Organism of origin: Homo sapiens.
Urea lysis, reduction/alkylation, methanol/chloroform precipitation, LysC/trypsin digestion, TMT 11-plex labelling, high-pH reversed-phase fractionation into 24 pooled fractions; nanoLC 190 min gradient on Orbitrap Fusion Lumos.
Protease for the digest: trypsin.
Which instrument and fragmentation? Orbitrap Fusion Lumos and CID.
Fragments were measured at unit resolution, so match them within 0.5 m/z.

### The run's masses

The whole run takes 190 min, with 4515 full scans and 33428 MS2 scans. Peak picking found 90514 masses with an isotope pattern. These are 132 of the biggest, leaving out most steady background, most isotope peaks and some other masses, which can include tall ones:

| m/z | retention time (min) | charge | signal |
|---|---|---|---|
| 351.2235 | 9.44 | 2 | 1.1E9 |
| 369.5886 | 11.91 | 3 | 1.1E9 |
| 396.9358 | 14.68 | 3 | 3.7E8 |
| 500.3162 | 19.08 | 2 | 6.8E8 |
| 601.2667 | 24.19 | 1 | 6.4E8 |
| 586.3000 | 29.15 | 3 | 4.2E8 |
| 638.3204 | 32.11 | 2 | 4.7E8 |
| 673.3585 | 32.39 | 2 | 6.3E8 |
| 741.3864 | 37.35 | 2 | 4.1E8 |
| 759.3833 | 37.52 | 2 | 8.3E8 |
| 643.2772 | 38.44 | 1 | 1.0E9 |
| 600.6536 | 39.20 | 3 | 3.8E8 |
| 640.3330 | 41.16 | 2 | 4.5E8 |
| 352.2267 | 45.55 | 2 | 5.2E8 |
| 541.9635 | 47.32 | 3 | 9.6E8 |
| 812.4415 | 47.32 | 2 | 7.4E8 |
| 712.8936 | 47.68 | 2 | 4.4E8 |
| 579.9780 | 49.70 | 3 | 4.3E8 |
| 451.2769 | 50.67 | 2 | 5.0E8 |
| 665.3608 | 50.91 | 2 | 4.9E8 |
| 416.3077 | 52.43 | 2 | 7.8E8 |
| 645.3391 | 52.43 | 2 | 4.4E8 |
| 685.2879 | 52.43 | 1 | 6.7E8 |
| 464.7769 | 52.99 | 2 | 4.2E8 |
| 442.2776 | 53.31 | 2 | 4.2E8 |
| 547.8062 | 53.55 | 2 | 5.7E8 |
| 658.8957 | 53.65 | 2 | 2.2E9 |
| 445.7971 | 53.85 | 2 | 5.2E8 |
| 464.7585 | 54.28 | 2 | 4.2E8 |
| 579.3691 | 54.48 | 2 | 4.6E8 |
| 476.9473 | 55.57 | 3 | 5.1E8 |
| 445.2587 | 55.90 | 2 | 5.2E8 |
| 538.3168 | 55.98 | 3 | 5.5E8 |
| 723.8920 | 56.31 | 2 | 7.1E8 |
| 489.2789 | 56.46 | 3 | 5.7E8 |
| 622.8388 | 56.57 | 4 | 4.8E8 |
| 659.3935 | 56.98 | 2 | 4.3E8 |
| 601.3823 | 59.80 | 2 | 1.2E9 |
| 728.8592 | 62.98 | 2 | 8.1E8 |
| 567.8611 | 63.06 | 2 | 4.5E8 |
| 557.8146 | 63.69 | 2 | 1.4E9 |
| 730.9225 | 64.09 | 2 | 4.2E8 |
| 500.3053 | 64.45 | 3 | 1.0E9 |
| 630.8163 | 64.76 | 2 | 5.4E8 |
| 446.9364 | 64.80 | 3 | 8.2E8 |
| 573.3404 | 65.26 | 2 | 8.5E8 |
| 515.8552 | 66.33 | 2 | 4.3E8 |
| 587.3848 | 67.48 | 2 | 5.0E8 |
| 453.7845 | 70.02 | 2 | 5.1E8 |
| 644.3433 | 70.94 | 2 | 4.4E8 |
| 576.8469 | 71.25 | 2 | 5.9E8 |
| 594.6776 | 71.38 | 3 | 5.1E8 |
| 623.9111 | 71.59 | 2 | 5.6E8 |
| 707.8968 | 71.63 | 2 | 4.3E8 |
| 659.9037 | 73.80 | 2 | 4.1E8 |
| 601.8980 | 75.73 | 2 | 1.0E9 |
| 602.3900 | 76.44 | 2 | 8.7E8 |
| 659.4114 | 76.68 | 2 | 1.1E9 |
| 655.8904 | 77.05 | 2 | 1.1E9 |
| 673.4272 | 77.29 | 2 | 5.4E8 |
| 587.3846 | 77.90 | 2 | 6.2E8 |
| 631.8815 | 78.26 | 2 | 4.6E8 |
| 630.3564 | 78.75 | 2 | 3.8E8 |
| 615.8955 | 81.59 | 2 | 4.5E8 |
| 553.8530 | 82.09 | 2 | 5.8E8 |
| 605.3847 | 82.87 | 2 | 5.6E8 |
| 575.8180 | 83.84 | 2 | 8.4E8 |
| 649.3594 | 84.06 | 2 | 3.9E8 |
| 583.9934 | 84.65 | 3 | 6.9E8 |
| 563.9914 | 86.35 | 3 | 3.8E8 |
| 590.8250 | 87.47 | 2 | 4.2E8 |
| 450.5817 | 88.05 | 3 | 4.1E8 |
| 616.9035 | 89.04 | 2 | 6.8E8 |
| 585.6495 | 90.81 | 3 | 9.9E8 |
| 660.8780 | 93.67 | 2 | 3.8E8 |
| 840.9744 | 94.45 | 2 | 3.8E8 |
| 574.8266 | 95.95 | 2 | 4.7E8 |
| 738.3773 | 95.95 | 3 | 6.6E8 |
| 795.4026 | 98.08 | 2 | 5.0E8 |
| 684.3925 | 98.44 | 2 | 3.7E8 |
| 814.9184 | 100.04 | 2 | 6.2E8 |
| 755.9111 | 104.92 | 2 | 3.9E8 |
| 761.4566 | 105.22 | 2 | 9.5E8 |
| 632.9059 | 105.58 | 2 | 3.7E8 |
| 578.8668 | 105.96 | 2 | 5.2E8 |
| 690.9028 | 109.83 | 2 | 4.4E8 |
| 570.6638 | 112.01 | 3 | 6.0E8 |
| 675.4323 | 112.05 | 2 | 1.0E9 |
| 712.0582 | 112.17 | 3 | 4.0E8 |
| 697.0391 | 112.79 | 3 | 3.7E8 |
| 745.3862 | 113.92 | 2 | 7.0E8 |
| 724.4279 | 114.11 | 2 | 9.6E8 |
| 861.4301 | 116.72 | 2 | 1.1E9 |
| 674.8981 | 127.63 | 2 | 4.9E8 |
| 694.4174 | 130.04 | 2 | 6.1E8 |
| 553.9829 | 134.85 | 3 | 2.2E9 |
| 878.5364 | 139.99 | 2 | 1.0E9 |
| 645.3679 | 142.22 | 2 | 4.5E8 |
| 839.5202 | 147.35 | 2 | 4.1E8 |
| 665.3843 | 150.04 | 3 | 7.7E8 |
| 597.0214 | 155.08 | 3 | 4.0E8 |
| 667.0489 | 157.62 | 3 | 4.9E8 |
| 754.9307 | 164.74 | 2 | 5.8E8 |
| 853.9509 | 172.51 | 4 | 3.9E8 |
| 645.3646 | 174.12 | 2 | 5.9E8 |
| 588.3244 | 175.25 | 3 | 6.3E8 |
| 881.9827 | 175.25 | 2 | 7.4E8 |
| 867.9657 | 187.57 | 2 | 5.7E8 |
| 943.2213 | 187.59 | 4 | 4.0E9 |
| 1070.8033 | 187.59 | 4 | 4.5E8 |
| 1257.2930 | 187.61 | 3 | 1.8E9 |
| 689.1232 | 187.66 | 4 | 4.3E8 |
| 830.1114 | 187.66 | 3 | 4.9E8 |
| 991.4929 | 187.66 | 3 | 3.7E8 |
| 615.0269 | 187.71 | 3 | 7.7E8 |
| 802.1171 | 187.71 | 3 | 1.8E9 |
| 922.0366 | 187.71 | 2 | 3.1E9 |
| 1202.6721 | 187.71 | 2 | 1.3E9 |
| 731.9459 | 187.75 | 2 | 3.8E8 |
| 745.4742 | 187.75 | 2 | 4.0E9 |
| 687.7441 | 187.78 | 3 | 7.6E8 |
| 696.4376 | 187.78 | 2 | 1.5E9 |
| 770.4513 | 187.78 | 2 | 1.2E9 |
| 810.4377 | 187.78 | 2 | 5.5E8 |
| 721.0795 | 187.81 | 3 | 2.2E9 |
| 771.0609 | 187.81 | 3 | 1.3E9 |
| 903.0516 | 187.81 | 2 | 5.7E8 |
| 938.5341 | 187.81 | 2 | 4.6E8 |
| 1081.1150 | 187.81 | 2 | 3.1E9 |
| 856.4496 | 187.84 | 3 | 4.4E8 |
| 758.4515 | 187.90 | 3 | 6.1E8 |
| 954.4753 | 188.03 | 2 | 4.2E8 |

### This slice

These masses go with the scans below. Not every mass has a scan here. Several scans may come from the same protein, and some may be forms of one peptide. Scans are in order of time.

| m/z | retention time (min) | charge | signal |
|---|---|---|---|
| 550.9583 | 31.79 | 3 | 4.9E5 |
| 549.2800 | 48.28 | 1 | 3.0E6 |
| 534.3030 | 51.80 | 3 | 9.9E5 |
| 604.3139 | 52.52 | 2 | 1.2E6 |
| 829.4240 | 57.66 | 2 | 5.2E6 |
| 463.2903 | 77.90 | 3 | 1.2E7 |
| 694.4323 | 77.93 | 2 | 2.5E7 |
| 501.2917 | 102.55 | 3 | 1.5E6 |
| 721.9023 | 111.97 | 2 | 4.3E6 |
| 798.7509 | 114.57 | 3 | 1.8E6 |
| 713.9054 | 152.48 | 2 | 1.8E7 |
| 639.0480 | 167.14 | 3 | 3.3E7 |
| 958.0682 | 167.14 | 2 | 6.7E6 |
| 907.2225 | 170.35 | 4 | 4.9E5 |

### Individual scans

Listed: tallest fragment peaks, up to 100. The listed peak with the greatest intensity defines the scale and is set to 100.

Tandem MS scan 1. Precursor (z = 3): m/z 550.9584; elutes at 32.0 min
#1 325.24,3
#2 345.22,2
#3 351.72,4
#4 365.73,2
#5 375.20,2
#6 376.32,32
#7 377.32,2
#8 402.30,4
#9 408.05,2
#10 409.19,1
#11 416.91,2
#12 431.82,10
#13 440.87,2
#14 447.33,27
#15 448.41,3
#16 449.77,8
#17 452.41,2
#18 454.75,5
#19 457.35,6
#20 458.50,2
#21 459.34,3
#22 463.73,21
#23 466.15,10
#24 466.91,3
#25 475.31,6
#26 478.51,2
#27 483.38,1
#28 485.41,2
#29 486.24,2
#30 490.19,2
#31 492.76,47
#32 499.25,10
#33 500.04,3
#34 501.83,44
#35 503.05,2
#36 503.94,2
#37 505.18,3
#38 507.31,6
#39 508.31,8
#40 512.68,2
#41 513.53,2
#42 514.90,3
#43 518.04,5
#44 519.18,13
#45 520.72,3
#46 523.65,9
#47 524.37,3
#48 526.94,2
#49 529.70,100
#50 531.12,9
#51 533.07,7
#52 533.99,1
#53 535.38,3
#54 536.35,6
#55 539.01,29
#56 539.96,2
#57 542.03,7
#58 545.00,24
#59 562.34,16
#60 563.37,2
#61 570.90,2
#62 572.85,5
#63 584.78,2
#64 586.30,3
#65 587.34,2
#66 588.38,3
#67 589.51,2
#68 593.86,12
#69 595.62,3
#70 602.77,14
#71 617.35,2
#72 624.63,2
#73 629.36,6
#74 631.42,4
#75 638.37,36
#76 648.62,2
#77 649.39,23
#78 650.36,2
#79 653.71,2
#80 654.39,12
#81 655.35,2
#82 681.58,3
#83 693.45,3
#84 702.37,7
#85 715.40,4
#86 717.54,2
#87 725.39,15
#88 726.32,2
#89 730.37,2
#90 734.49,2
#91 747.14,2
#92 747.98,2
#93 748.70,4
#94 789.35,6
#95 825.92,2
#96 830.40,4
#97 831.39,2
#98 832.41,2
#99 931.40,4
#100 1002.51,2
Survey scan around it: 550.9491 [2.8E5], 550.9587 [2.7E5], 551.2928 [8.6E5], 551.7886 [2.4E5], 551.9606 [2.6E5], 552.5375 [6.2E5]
Possible sequences:
1. [TMT6plex]-QDIEDTASDAK[TMT6plex] | 99%
Source protein: DNA-binding protein RFX5 (RFX5, P48382)
Fragment matches: y1 376.32; y1 isotope 377.32; y2 447.33; y2 isotope 448.41; b6(2+) 466.15; b7-H2O(2+) 492.76; b7(2+) 501.83; y3 562.34; y3 isotope 563.37; b3 586.30; b3 isotope 587.34; b9-H2O(2+) 593.86; b9(2+) 602.77; y4-H2O 631.42; b10(2+) 638.37; y4 649.39; y4 isotope 650.36; b4 715.40; b5 830.40; b5 isotope 831.39; b6 931.40; b7 1002.51

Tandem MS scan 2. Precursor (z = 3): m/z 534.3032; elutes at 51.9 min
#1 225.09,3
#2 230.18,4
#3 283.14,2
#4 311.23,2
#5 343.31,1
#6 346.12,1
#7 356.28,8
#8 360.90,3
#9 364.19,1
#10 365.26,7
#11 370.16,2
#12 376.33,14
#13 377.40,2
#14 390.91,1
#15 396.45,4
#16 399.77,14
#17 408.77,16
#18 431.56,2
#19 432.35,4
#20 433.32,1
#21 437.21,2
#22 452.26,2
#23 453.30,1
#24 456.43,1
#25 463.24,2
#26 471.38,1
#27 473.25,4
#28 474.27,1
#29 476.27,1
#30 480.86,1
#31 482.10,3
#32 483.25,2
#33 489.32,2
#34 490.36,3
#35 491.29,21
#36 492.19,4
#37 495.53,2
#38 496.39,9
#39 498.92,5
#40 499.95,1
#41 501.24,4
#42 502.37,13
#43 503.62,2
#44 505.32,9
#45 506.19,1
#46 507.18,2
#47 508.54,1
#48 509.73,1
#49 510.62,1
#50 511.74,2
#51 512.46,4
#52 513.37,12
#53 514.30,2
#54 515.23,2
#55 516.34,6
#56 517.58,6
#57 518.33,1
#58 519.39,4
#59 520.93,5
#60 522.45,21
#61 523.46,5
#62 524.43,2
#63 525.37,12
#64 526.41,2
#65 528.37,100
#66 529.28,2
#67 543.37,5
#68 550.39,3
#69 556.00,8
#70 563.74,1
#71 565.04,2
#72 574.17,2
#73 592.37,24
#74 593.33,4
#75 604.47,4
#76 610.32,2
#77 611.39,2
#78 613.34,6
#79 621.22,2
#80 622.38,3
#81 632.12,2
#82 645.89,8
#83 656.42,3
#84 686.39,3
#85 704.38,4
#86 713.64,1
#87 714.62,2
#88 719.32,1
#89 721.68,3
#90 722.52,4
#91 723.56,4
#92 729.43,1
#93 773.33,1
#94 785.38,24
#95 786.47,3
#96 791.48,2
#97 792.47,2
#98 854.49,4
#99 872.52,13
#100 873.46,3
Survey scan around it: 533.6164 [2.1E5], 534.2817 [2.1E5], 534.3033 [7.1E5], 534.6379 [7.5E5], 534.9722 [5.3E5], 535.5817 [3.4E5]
Possible sequences:
1. [TMT6plex]-IAELESHTDK[TMT6plex] | 99%
Source protein: Bromodomain and WD repeat-containing protein 1 (BRWD1, Q9NSI6) (or a close relative)
Fragment matches: y1 376.33; y1 isotope 377.40; y5-H2O(2+) 399.77; y5(2+) 408.77; y2 491.29; y2 isotope 492.19; b7-H2O(2+) 496.39; b7(2+) 505.32; b3-H2O 525.37; b3-H2O isotope 526.41; parent-H2O(3+) 528.37; b3 543.37; b8(2+) 556.00; y3 592.37; y3 isotope 593.33; b9(2+) 613.34; b4 656.42; b5 785.38; b5 isotope 786.47; b6-H2O 854.49; b6 872.52; b6 isotope 873.46

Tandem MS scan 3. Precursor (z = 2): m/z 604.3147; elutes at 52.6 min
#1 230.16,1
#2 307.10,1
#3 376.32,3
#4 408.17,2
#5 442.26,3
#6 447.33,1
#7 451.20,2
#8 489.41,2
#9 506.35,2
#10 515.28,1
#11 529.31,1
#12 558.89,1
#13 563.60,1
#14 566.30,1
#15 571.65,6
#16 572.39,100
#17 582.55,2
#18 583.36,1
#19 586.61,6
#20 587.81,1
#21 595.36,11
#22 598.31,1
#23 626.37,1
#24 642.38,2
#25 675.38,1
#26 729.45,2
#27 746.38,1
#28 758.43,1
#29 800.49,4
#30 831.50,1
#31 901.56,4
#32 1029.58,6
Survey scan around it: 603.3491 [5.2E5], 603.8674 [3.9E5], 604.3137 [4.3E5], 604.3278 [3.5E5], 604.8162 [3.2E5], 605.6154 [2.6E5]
Possible sequences:
1. [TMT6plex]-VAELSATQC[Carbamidomethyl] | 90%
Source protein: DDB1- and CUL4-associated factor 8 (DCAF8, Q5TAQ9)
Fragment matches: y2 307.10; y3 408.17; parent-H2O(2+) 595.36; b4 642.38; b5 729.45; b6 800.49; b7 901.56; b8 1029.58

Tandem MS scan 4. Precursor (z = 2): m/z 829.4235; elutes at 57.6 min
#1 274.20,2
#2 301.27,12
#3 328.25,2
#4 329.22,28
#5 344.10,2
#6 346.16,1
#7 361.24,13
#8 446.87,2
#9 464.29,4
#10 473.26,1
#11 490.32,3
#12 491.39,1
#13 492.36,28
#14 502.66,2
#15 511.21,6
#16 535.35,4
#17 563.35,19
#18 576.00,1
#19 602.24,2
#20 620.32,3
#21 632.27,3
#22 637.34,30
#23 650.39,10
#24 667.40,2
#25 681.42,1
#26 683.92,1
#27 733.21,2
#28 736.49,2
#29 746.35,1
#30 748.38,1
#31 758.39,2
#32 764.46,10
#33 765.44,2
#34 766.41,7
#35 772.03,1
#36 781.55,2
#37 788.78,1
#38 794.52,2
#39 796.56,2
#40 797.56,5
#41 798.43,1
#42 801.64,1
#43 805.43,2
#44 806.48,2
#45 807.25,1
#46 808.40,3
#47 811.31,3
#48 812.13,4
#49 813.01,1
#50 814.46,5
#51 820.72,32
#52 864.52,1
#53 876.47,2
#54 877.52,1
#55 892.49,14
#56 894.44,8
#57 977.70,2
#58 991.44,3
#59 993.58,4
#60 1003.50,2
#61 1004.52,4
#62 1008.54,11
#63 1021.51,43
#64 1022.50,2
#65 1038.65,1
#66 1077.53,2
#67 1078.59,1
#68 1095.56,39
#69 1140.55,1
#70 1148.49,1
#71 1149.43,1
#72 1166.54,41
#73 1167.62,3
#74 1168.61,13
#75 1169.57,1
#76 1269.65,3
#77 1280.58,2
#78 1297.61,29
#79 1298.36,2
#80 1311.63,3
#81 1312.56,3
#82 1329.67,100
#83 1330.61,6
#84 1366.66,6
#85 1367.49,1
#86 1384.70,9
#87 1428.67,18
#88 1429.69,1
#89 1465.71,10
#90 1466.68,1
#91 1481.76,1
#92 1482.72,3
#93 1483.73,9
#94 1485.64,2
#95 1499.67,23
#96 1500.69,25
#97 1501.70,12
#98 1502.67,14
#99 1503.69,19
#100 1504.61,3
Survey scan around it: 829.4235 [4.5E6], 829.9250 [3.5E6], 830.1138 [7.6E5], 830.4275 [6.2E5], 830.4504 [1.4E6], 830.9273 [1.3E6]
Possible sequences:
1. [TMT6plex]-VYASNQEFESVR | 99%
Source protein: Ubiquitin carboxyl-terminal hydrolase 47 (USP47, Q96K76)
Fragment matches: a1 301.27; b1 329.22; y3 361.24; a2 464.29; y4 490.32; y4 isotope 491.39; b2 492.36; a3 535.35; b3 563.35; y5-NH3 620.32; b4-H2O 632.27; y5 637.34; b4 650.39; b5 764.46; b5 isotope 765.44; y6 766.41; parent-H2O(2+) 820.72; b6 892.49; y7 894.44; y8-NH3 991.44; a7 993.58; b7-H2O 1003.50; b7-NH3 1004.52; y8 1008.54; b7 1021.51; b7 isotope 1022.50; y9-H2O 1077.53; y9 1095.56; y10 1166.54; y10 isotope 1167.62; b8 1168.61; b8 isotope 1169.57; a9 1269.65; b9 1297.61; y11-H2O 1311.63; y11 1329.67; y11 isotope 1330.61; b10-H2O 1366.66; b10-H2O isotope 1367.49; b10 1384.70; b11-H2O 1465.71; b11 1483.73

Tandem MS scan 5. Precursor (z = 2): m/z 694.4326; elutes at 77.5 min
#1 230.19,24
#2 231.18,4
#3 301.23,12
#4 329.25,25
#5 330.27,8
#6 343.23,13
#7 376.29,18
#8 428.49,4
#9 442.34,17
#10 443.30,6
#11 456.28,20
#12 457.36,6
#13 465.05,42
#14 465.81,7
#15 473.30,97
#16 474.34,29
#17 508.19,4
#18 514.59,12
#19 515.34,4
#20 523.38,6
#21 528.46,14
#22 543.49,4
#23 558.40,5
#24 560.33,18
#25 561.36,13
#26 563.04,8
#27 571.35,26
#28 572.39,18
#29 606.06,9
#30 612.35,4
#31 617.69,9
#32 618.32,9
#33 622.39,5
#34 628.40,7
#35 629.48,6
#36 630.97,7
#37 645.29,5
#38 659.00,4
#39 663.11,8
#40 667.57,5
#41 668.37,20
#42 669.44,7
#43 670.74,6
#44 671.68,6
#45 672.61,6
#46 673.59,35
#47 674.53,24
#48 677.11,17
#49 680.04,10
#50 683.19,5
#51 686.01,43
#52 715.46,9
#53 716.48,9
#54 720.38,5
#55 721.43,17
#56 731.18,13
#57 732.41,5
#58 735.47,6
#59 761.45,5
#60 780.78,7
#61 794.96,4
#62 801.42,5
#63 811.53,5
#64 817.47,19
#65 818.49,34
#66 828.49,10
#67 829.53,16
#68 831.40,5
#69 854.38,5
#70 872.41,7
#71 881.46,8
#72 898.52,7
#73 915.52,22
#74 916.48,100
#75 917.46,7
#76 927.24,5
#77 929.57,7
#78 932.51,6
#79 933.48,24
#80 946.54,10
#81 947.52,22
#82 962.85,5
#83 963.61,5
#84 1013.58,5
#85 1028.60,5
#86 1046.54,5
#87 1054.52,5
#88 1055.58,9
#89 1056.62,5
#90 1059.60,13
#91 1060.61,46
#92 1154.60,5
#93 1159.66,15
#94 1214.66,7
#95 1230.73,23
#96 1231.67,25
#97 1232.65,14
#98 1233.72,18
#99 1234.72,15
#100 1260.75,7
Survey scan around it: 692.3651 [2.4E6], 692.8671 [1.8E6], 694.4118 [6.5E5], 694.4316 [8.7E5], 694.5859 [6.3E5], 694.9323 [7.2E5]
Possible sequences:
1. [TMT6plex]-VIEGSLSPK[TMT6plex] | 99%
Source protein: SURP and G-patch domain-containing protein 2 (SUGP2, Q8IX01)
Fragment matches: a1 301.23; b1 329.25; y1 376.29; b2 442.34; b2 isotope 443.30; y2-NH3 456.28; y2-NH3 isotope 457.36; y2 473.30; y2 isotope 474.34; y3 560.33; b3 571.35; b4 628.40; y4 673.59; b5 715.46; y6 817.47; b6 828.49; b7 915.52; y7-NH3 929.57; y7 946.54; y8 1059.60

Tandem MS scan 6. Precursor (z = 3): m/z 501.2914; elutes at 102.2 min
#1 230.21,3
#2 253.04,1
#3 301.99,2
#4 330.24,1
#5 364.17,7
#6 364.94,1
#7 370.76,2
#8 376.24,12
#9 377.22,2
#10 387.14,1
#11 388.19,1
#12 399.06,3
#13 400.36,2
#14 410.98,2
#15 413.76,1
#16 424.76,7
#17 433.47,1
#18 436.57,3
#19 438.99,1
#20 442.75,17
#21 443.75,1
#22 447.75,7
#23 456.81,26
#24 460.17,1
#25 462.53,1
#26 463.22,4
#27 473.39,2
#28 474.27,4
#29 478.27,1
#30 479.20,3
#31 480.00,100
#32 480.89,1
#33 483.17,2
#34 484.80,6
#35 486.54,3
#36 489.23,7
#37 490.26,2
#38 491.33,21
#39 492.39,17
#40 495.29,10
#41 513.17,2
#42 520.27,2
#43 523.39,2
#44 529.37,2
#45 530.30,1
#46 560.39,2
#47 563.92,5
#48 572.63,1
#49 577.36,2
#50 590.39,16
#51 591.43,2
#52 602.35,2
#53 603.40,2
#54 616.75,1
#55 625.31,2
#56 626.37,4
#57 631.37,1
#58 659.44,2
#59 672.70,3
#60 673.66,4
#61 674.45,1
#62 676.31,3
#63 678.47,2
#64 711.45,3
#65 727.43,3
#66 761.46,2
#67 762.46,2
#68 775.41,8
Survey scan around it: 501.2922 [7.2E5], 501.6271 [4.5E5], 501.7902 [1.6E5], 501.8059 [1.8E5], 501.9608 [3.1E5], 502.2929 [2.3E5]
Possible sequences:
1. [TMT6plex]-WLM[Oxidation]VHVDK[TMT6plex] | 99%
Source protein: Ubiquitin carboxyl-terminal hydrolase 47 (USP47, Q96K76)
Fragment matches: y4(2+) 364.17; y1 376.24; y1 isotope 377.22; b5(2+) 456.81; y2-NH3 474.27; y2 491.33; parent-H2O(3+) 495.29; b2 529.37; b7(2+) 563.92; y3 590.39; y3 isotope 591.43; b3 676.31; y4 727.43; b4 775.41

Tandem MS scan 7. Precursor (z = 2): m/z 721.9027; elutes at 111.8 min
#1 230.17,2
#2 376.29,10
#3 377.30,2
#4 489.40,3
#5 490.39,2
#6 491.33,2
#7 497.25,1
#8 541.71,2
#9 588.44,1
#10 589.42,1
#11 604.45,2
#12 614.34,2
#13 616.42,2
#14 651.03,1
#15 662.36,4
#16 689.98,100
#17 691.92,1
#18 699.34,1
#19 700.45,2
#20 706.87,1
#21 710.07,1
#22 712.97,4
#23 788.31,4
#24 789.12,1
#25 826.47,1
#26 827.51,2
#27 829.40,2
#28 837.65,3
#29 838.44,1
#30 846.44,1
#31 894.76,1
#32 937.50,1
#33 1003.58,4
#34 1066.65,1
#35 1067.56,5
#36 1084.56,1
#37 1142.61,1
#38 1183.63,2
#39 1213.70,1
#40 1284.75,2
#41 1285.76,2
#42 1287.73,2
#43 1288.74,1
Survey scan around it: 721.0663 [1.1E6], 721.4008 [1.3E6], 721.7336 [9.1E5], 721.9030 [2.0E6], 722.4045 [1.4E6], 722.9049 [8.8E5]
Possible sequences:
1. [TMT6plex]-M[Oxidation]SFDIIDK[TMT6plex] | 90%
Source protein: SURP and G-patch domain-containing protein 2 (SUGP2, Q8IX01)
Fragment matches: y1 376.29; y2 491.33; y3 604.45; parent-H2O(2+) 712.97; b7 1067.56

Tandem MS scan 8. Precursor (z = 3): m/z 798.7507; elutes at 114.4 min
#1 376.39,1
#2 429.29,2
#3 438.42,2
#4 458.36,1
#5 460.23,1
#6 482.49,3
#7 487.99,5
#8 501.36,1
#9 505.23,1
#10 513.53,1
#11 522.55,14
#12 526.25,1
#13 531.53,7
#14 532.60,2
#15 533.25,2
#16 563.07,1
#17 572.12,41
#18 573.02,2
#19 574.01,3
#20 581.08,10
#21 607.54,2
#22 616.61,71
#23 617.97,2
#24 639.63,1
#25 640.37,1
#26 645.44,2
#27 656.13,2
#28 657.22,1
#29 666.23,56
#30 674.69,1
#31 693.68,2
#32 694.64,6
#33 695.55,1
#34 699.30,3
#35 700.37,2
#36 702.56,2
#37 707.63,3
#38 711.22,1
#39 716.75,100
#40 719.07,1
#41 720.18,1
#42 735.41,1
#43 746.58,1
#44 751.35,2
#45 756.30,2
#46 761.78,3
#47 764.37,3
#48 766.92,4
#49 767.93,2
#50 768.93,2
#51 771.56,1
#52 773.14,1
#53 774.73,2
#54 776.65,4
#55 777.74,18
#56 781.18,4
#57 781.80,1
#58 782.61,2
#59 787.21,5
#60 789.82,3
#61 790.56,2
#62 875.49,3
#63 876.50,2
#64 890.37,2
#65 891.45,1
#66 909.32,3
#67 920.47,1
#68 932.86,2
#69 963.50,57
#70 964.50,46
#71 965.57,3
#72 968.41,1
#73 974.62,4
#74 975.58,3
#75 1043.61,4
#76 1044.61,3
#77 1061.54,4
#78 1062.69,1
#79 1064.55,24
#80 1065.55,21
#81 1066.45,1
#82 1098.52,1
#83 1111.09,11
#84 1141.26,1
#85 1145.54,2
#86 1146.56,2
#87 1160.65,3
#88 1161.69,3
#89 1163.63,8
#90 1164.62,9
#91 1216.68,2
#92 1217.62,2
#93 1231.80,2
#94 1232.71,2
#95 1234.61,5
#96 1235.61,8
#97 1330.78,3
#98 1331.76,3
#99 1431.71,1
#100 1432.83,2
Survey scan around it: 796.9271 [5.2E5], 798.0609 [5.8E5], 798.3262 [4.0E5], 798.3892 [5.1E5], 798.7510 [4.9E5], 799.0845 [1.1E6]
Possible sequences:
1. [TMT6plex]-ATVGSTEVSVAVTPDGYADAVR | 99%
Source protein: Bifunctional peptidase and (3S)-lysyl hydroxylase JMJD7 (JMJD7, P0C870) (or a close relative)
Fragment matches: b9-H2O(2+) 522.55; b10(2+) 581.08; b11(2+) 616.61; y12(2+) 617.97; b12(2+) 666.23; b13(2+) 716.75; y9 963.50; b8 974.62; b9-H2O 1043.61; b9-H2O isotope 1044.61; y10 1064.55; b10 1160.65; y11 1163.63; y12 1234.61; b12 1330.78

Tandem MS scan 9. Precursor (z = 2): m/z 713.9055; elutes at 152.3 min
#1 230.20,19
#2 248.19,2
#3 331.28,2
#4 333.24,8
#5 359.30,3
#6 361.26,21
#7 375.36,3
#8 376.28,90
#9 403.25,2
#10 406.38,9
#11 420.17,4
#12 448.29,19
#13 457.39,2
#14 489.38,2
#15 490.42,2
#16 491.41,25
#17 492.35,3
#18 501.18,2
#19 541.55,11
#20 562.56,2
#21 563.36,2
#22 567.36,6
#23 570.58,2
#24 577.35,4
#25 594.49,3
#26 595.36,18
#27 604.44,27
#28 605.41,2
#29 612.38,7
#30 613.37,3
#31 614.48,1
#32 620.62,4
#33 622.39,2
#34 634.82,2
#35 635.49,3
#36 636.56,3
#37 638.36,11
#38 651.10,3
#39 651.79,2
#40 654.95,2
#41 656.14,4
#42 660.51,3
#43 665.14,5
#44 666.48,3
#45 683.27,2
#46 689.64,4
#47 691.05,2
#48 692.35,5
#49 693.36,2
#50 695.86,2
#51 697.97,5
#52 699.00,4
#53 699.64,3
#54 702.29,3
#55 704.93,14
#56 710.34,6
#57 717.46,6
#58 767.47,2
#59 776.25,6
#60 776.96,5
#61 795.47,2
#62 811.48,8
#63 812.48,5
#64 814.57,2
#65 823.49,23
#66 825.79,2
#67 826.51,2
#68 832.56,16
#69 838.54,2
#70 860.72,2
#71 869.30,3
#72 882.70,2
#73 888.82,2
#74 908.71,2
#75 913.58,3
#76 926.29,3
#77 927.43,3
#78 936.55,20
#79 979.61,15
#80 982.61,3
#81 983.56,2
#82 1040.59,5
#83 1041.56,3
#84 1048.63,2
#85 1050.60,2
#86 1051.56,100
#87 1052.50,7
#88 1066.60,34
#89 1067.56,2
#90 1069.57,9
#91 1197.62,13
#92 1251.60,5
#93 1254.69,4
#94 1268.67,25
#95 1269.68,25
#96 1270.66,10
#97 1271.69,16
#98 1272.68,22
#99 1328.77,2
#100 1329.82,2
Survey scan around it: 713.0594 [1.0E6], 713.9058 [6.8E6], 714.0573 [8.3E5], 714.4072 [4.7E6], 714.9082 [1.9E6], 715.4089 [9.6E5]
Relative to scan 7, the neutral mass is about 15.99 Da lighter. Shared peaks include that scan's y1, y2 and y3. Moved by the same mass: scan 7's b7 to 1051.56.
Possible sequences:
1. [TMT6plex]-MSFDIIDK[TMT6plex] | 99%
Source protein: SURP and G-patch domain-containing protein 2 (SUGP2, Q8IX01)
Fragment matches: a1 333.24; b1 361.26; y1 376.28; b2 448.29; y2 491.41; y2 isotope 492.35; a3 567.36; b3-H2O 577.35; b3 595.36; y3 604.44; y3 isotope 605.41; b4-H2O 692.35; b4-H2O isotope 693.36; parent-H2O(2+) 704.93; b4 710.34; y4 717.46; b5 823.49; y5 832.56; b6 936.55; y6 979.61; b7 1051.56; b7 isotope 1052.50; y7 1066.60; y7 isotope 1067.56

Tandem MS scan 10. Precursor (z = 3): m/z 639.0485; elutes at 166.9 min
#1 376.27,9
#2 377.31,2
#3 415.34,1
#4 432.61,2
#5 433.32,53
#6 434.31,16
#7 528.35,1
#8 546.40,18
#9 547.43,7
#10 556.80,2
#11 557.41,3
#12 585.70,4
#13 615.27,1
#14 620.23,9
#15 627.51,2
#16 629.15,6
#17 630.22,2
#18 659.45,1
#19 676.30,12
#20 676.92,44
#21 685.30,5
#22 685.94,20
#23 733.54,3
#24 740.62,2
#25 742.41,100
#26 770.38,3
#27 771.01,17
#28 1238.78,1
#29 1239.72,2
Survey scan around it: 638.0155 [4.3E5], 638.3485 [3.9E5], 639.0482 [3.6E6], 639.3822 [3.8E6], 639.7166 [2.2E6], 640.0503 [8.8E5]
Possible sequences:
1. [TMT6plex]-ALNIVDQEGSLLGK[TMT6plex] | 90%
Source protein: SURP and G-patch domain-containing protein 2 (SUGP2, Q8IX01)
Fragment matches: y1 376.27; y1 isotope 377.31; y2 433.32; y2 isotope 434.31; y3 546.40; y3 isotope 547.43; b8(2+) 556.80; b9(2+) 585.70; y4 659.45; b11-H2O(2+) 676.30; b12(2+) 742.41; b13(2+) 770.38

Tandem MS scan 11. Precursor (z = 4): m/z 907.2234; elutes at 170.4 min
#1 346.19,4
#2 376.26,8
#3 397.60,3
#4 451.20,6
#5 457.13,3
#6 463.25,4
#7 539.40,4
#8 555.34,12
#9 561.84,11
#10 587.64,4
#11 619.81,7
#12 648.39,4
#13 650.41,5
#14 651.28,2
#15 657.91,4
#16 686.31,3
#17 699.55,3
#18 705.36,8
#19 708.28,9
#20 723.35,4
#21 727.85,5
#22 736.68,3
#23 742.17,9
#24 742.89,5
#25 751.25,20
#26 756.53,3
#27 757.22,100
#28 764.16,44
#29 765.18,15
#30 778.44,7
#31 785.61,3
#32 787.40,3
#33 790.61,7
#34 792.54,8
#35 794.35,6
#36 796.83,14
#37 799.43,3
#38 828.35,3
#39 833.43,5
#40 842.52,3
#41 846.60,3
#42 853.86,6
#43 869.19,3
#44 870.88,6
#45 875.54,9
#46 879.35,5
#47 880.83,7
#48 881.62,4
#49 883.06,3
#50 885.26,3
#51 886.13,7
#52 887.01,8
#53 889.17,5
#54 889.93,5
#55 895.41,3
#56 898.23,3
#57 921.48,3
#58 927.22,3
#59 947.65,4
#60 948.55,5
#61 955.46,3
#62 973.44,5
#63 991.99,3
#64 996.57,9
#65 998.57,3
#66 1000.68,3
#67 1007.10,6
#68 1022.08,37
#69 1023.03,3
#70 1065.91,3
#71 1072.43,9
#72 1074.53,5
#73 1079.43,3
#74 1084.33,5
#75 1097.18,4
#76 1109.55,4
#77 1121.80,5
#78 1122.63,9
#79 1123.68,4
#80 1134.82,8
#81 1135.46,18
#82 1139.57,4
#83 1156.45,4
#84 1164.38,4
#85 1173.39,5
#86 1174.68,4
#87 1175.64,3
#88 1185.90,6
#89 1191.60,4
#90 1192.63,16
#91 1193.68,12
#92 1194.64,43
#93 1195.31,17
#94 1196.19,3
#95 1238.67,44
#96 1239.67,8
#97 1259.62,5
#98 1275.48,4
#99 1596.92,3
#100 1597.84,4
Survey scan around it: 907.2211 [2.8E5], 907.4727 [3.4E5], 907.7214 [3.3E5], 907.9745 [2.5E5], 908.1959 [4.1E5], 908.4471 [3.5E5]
Possible sequences:
1. [TMT6plex]-PVEPAASDLEPFTPTDQSVTPEAIAQGGQSK[TMT6plex] | 99%
Source protein: Mediator of DNA damage checkpoint protein 1 (MDC1, Q14676)
Fragment matches: y1 376.26; y2 463.25; b3 555.34; y4 648.39; y5 705.36; y12(2+) 708.28; b5 723.35; b12(2+) 742.17; b13(2+) or y14-H2O(2+) 792.54; y6 833.43; b8 996.57; y18(2+) 1022.08; y19(2+) 1072.43; b9 1109.55; y21(2+) 1194.64; b10 1238.67; b10 isotope 1239.67

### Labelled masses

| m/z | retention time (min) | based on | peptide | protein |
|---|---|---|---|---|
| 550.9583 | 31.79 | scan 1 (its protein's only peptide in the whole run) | [TMT6plex]-QDIEDTASDAK[TMT6plex] | RFX5 (rests on one peptide) |
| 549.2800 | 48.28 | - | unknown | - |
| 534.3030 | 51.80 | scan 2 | [TMT6plex]-IAELESHTDK[TMT6plex] | BRWD1 (or a close relative) |
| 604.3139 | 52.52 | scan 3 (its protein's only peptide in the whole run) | [TMT6plex]-VAELSATQC[Carbamidomethyl] | DCAF8 (rests on one peptide) |
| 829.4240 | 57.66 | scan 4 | [TMT6plex]-VYASNQEFESVR | USP47 |
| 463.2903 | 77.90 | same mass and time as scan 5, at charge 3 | [TMT6plex]-VIEGSLSPK[TMT6plex] | SUGP2 |
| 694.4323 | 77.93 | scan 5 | [TMT6plex]-VIEGSLSPK[TMT6plex] | SUGP2 |
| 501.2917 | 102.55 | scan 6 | [TMT6plex]-WLM[Oxidation]VHVDK[TMT6plex] | USP47 |
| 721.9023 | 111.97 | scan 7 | [TMT6plex]-M[Oxidation]SFDIIDK[TMT6plex] | SUGP2 |
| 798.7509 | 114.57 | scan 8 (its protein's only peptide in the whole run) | [TMT6plex]-ATVGSTEVSVAVTPDGYADAVR | JMJD7 (or a close relative) (rests on one peptide) |
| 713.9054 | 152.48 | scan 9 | [TMT6plex]-MSFDIIDK[TMT6plex] | SUGP2 |
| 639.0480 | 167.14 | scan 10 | [TMT6plex]-ALNIVDQEGSLLGK[TMT6plex] | SUGP2 |
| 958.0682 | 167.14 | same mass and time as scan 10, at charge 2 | [TMT6plex]-ALNIVDQEGSLLGK[TMT6plex] | SUGP2 |
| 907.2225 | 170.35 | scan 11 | [TMT6plex]-PVEPAASDLEPFTPTDQSVTPEAIAQGGQSK[TMT6plex] | MDC1 |

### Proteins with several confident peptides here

- Scans 4 and 6: 2 peptides of Ubiquitin carboxyl-terminal hydrolase 47 (USP47, Q96K76). These scans cover residues 1051-1058 and 1085-1096 of its 1375 residues.
- Scans 5, 7, 9 and 10: 3 peptides of SURP and G-patch domain-containing protein 2 (SUGP2, Q8IX01). These scans cover residues 215-228, 314-321 and 597-605 of its 1082 residues.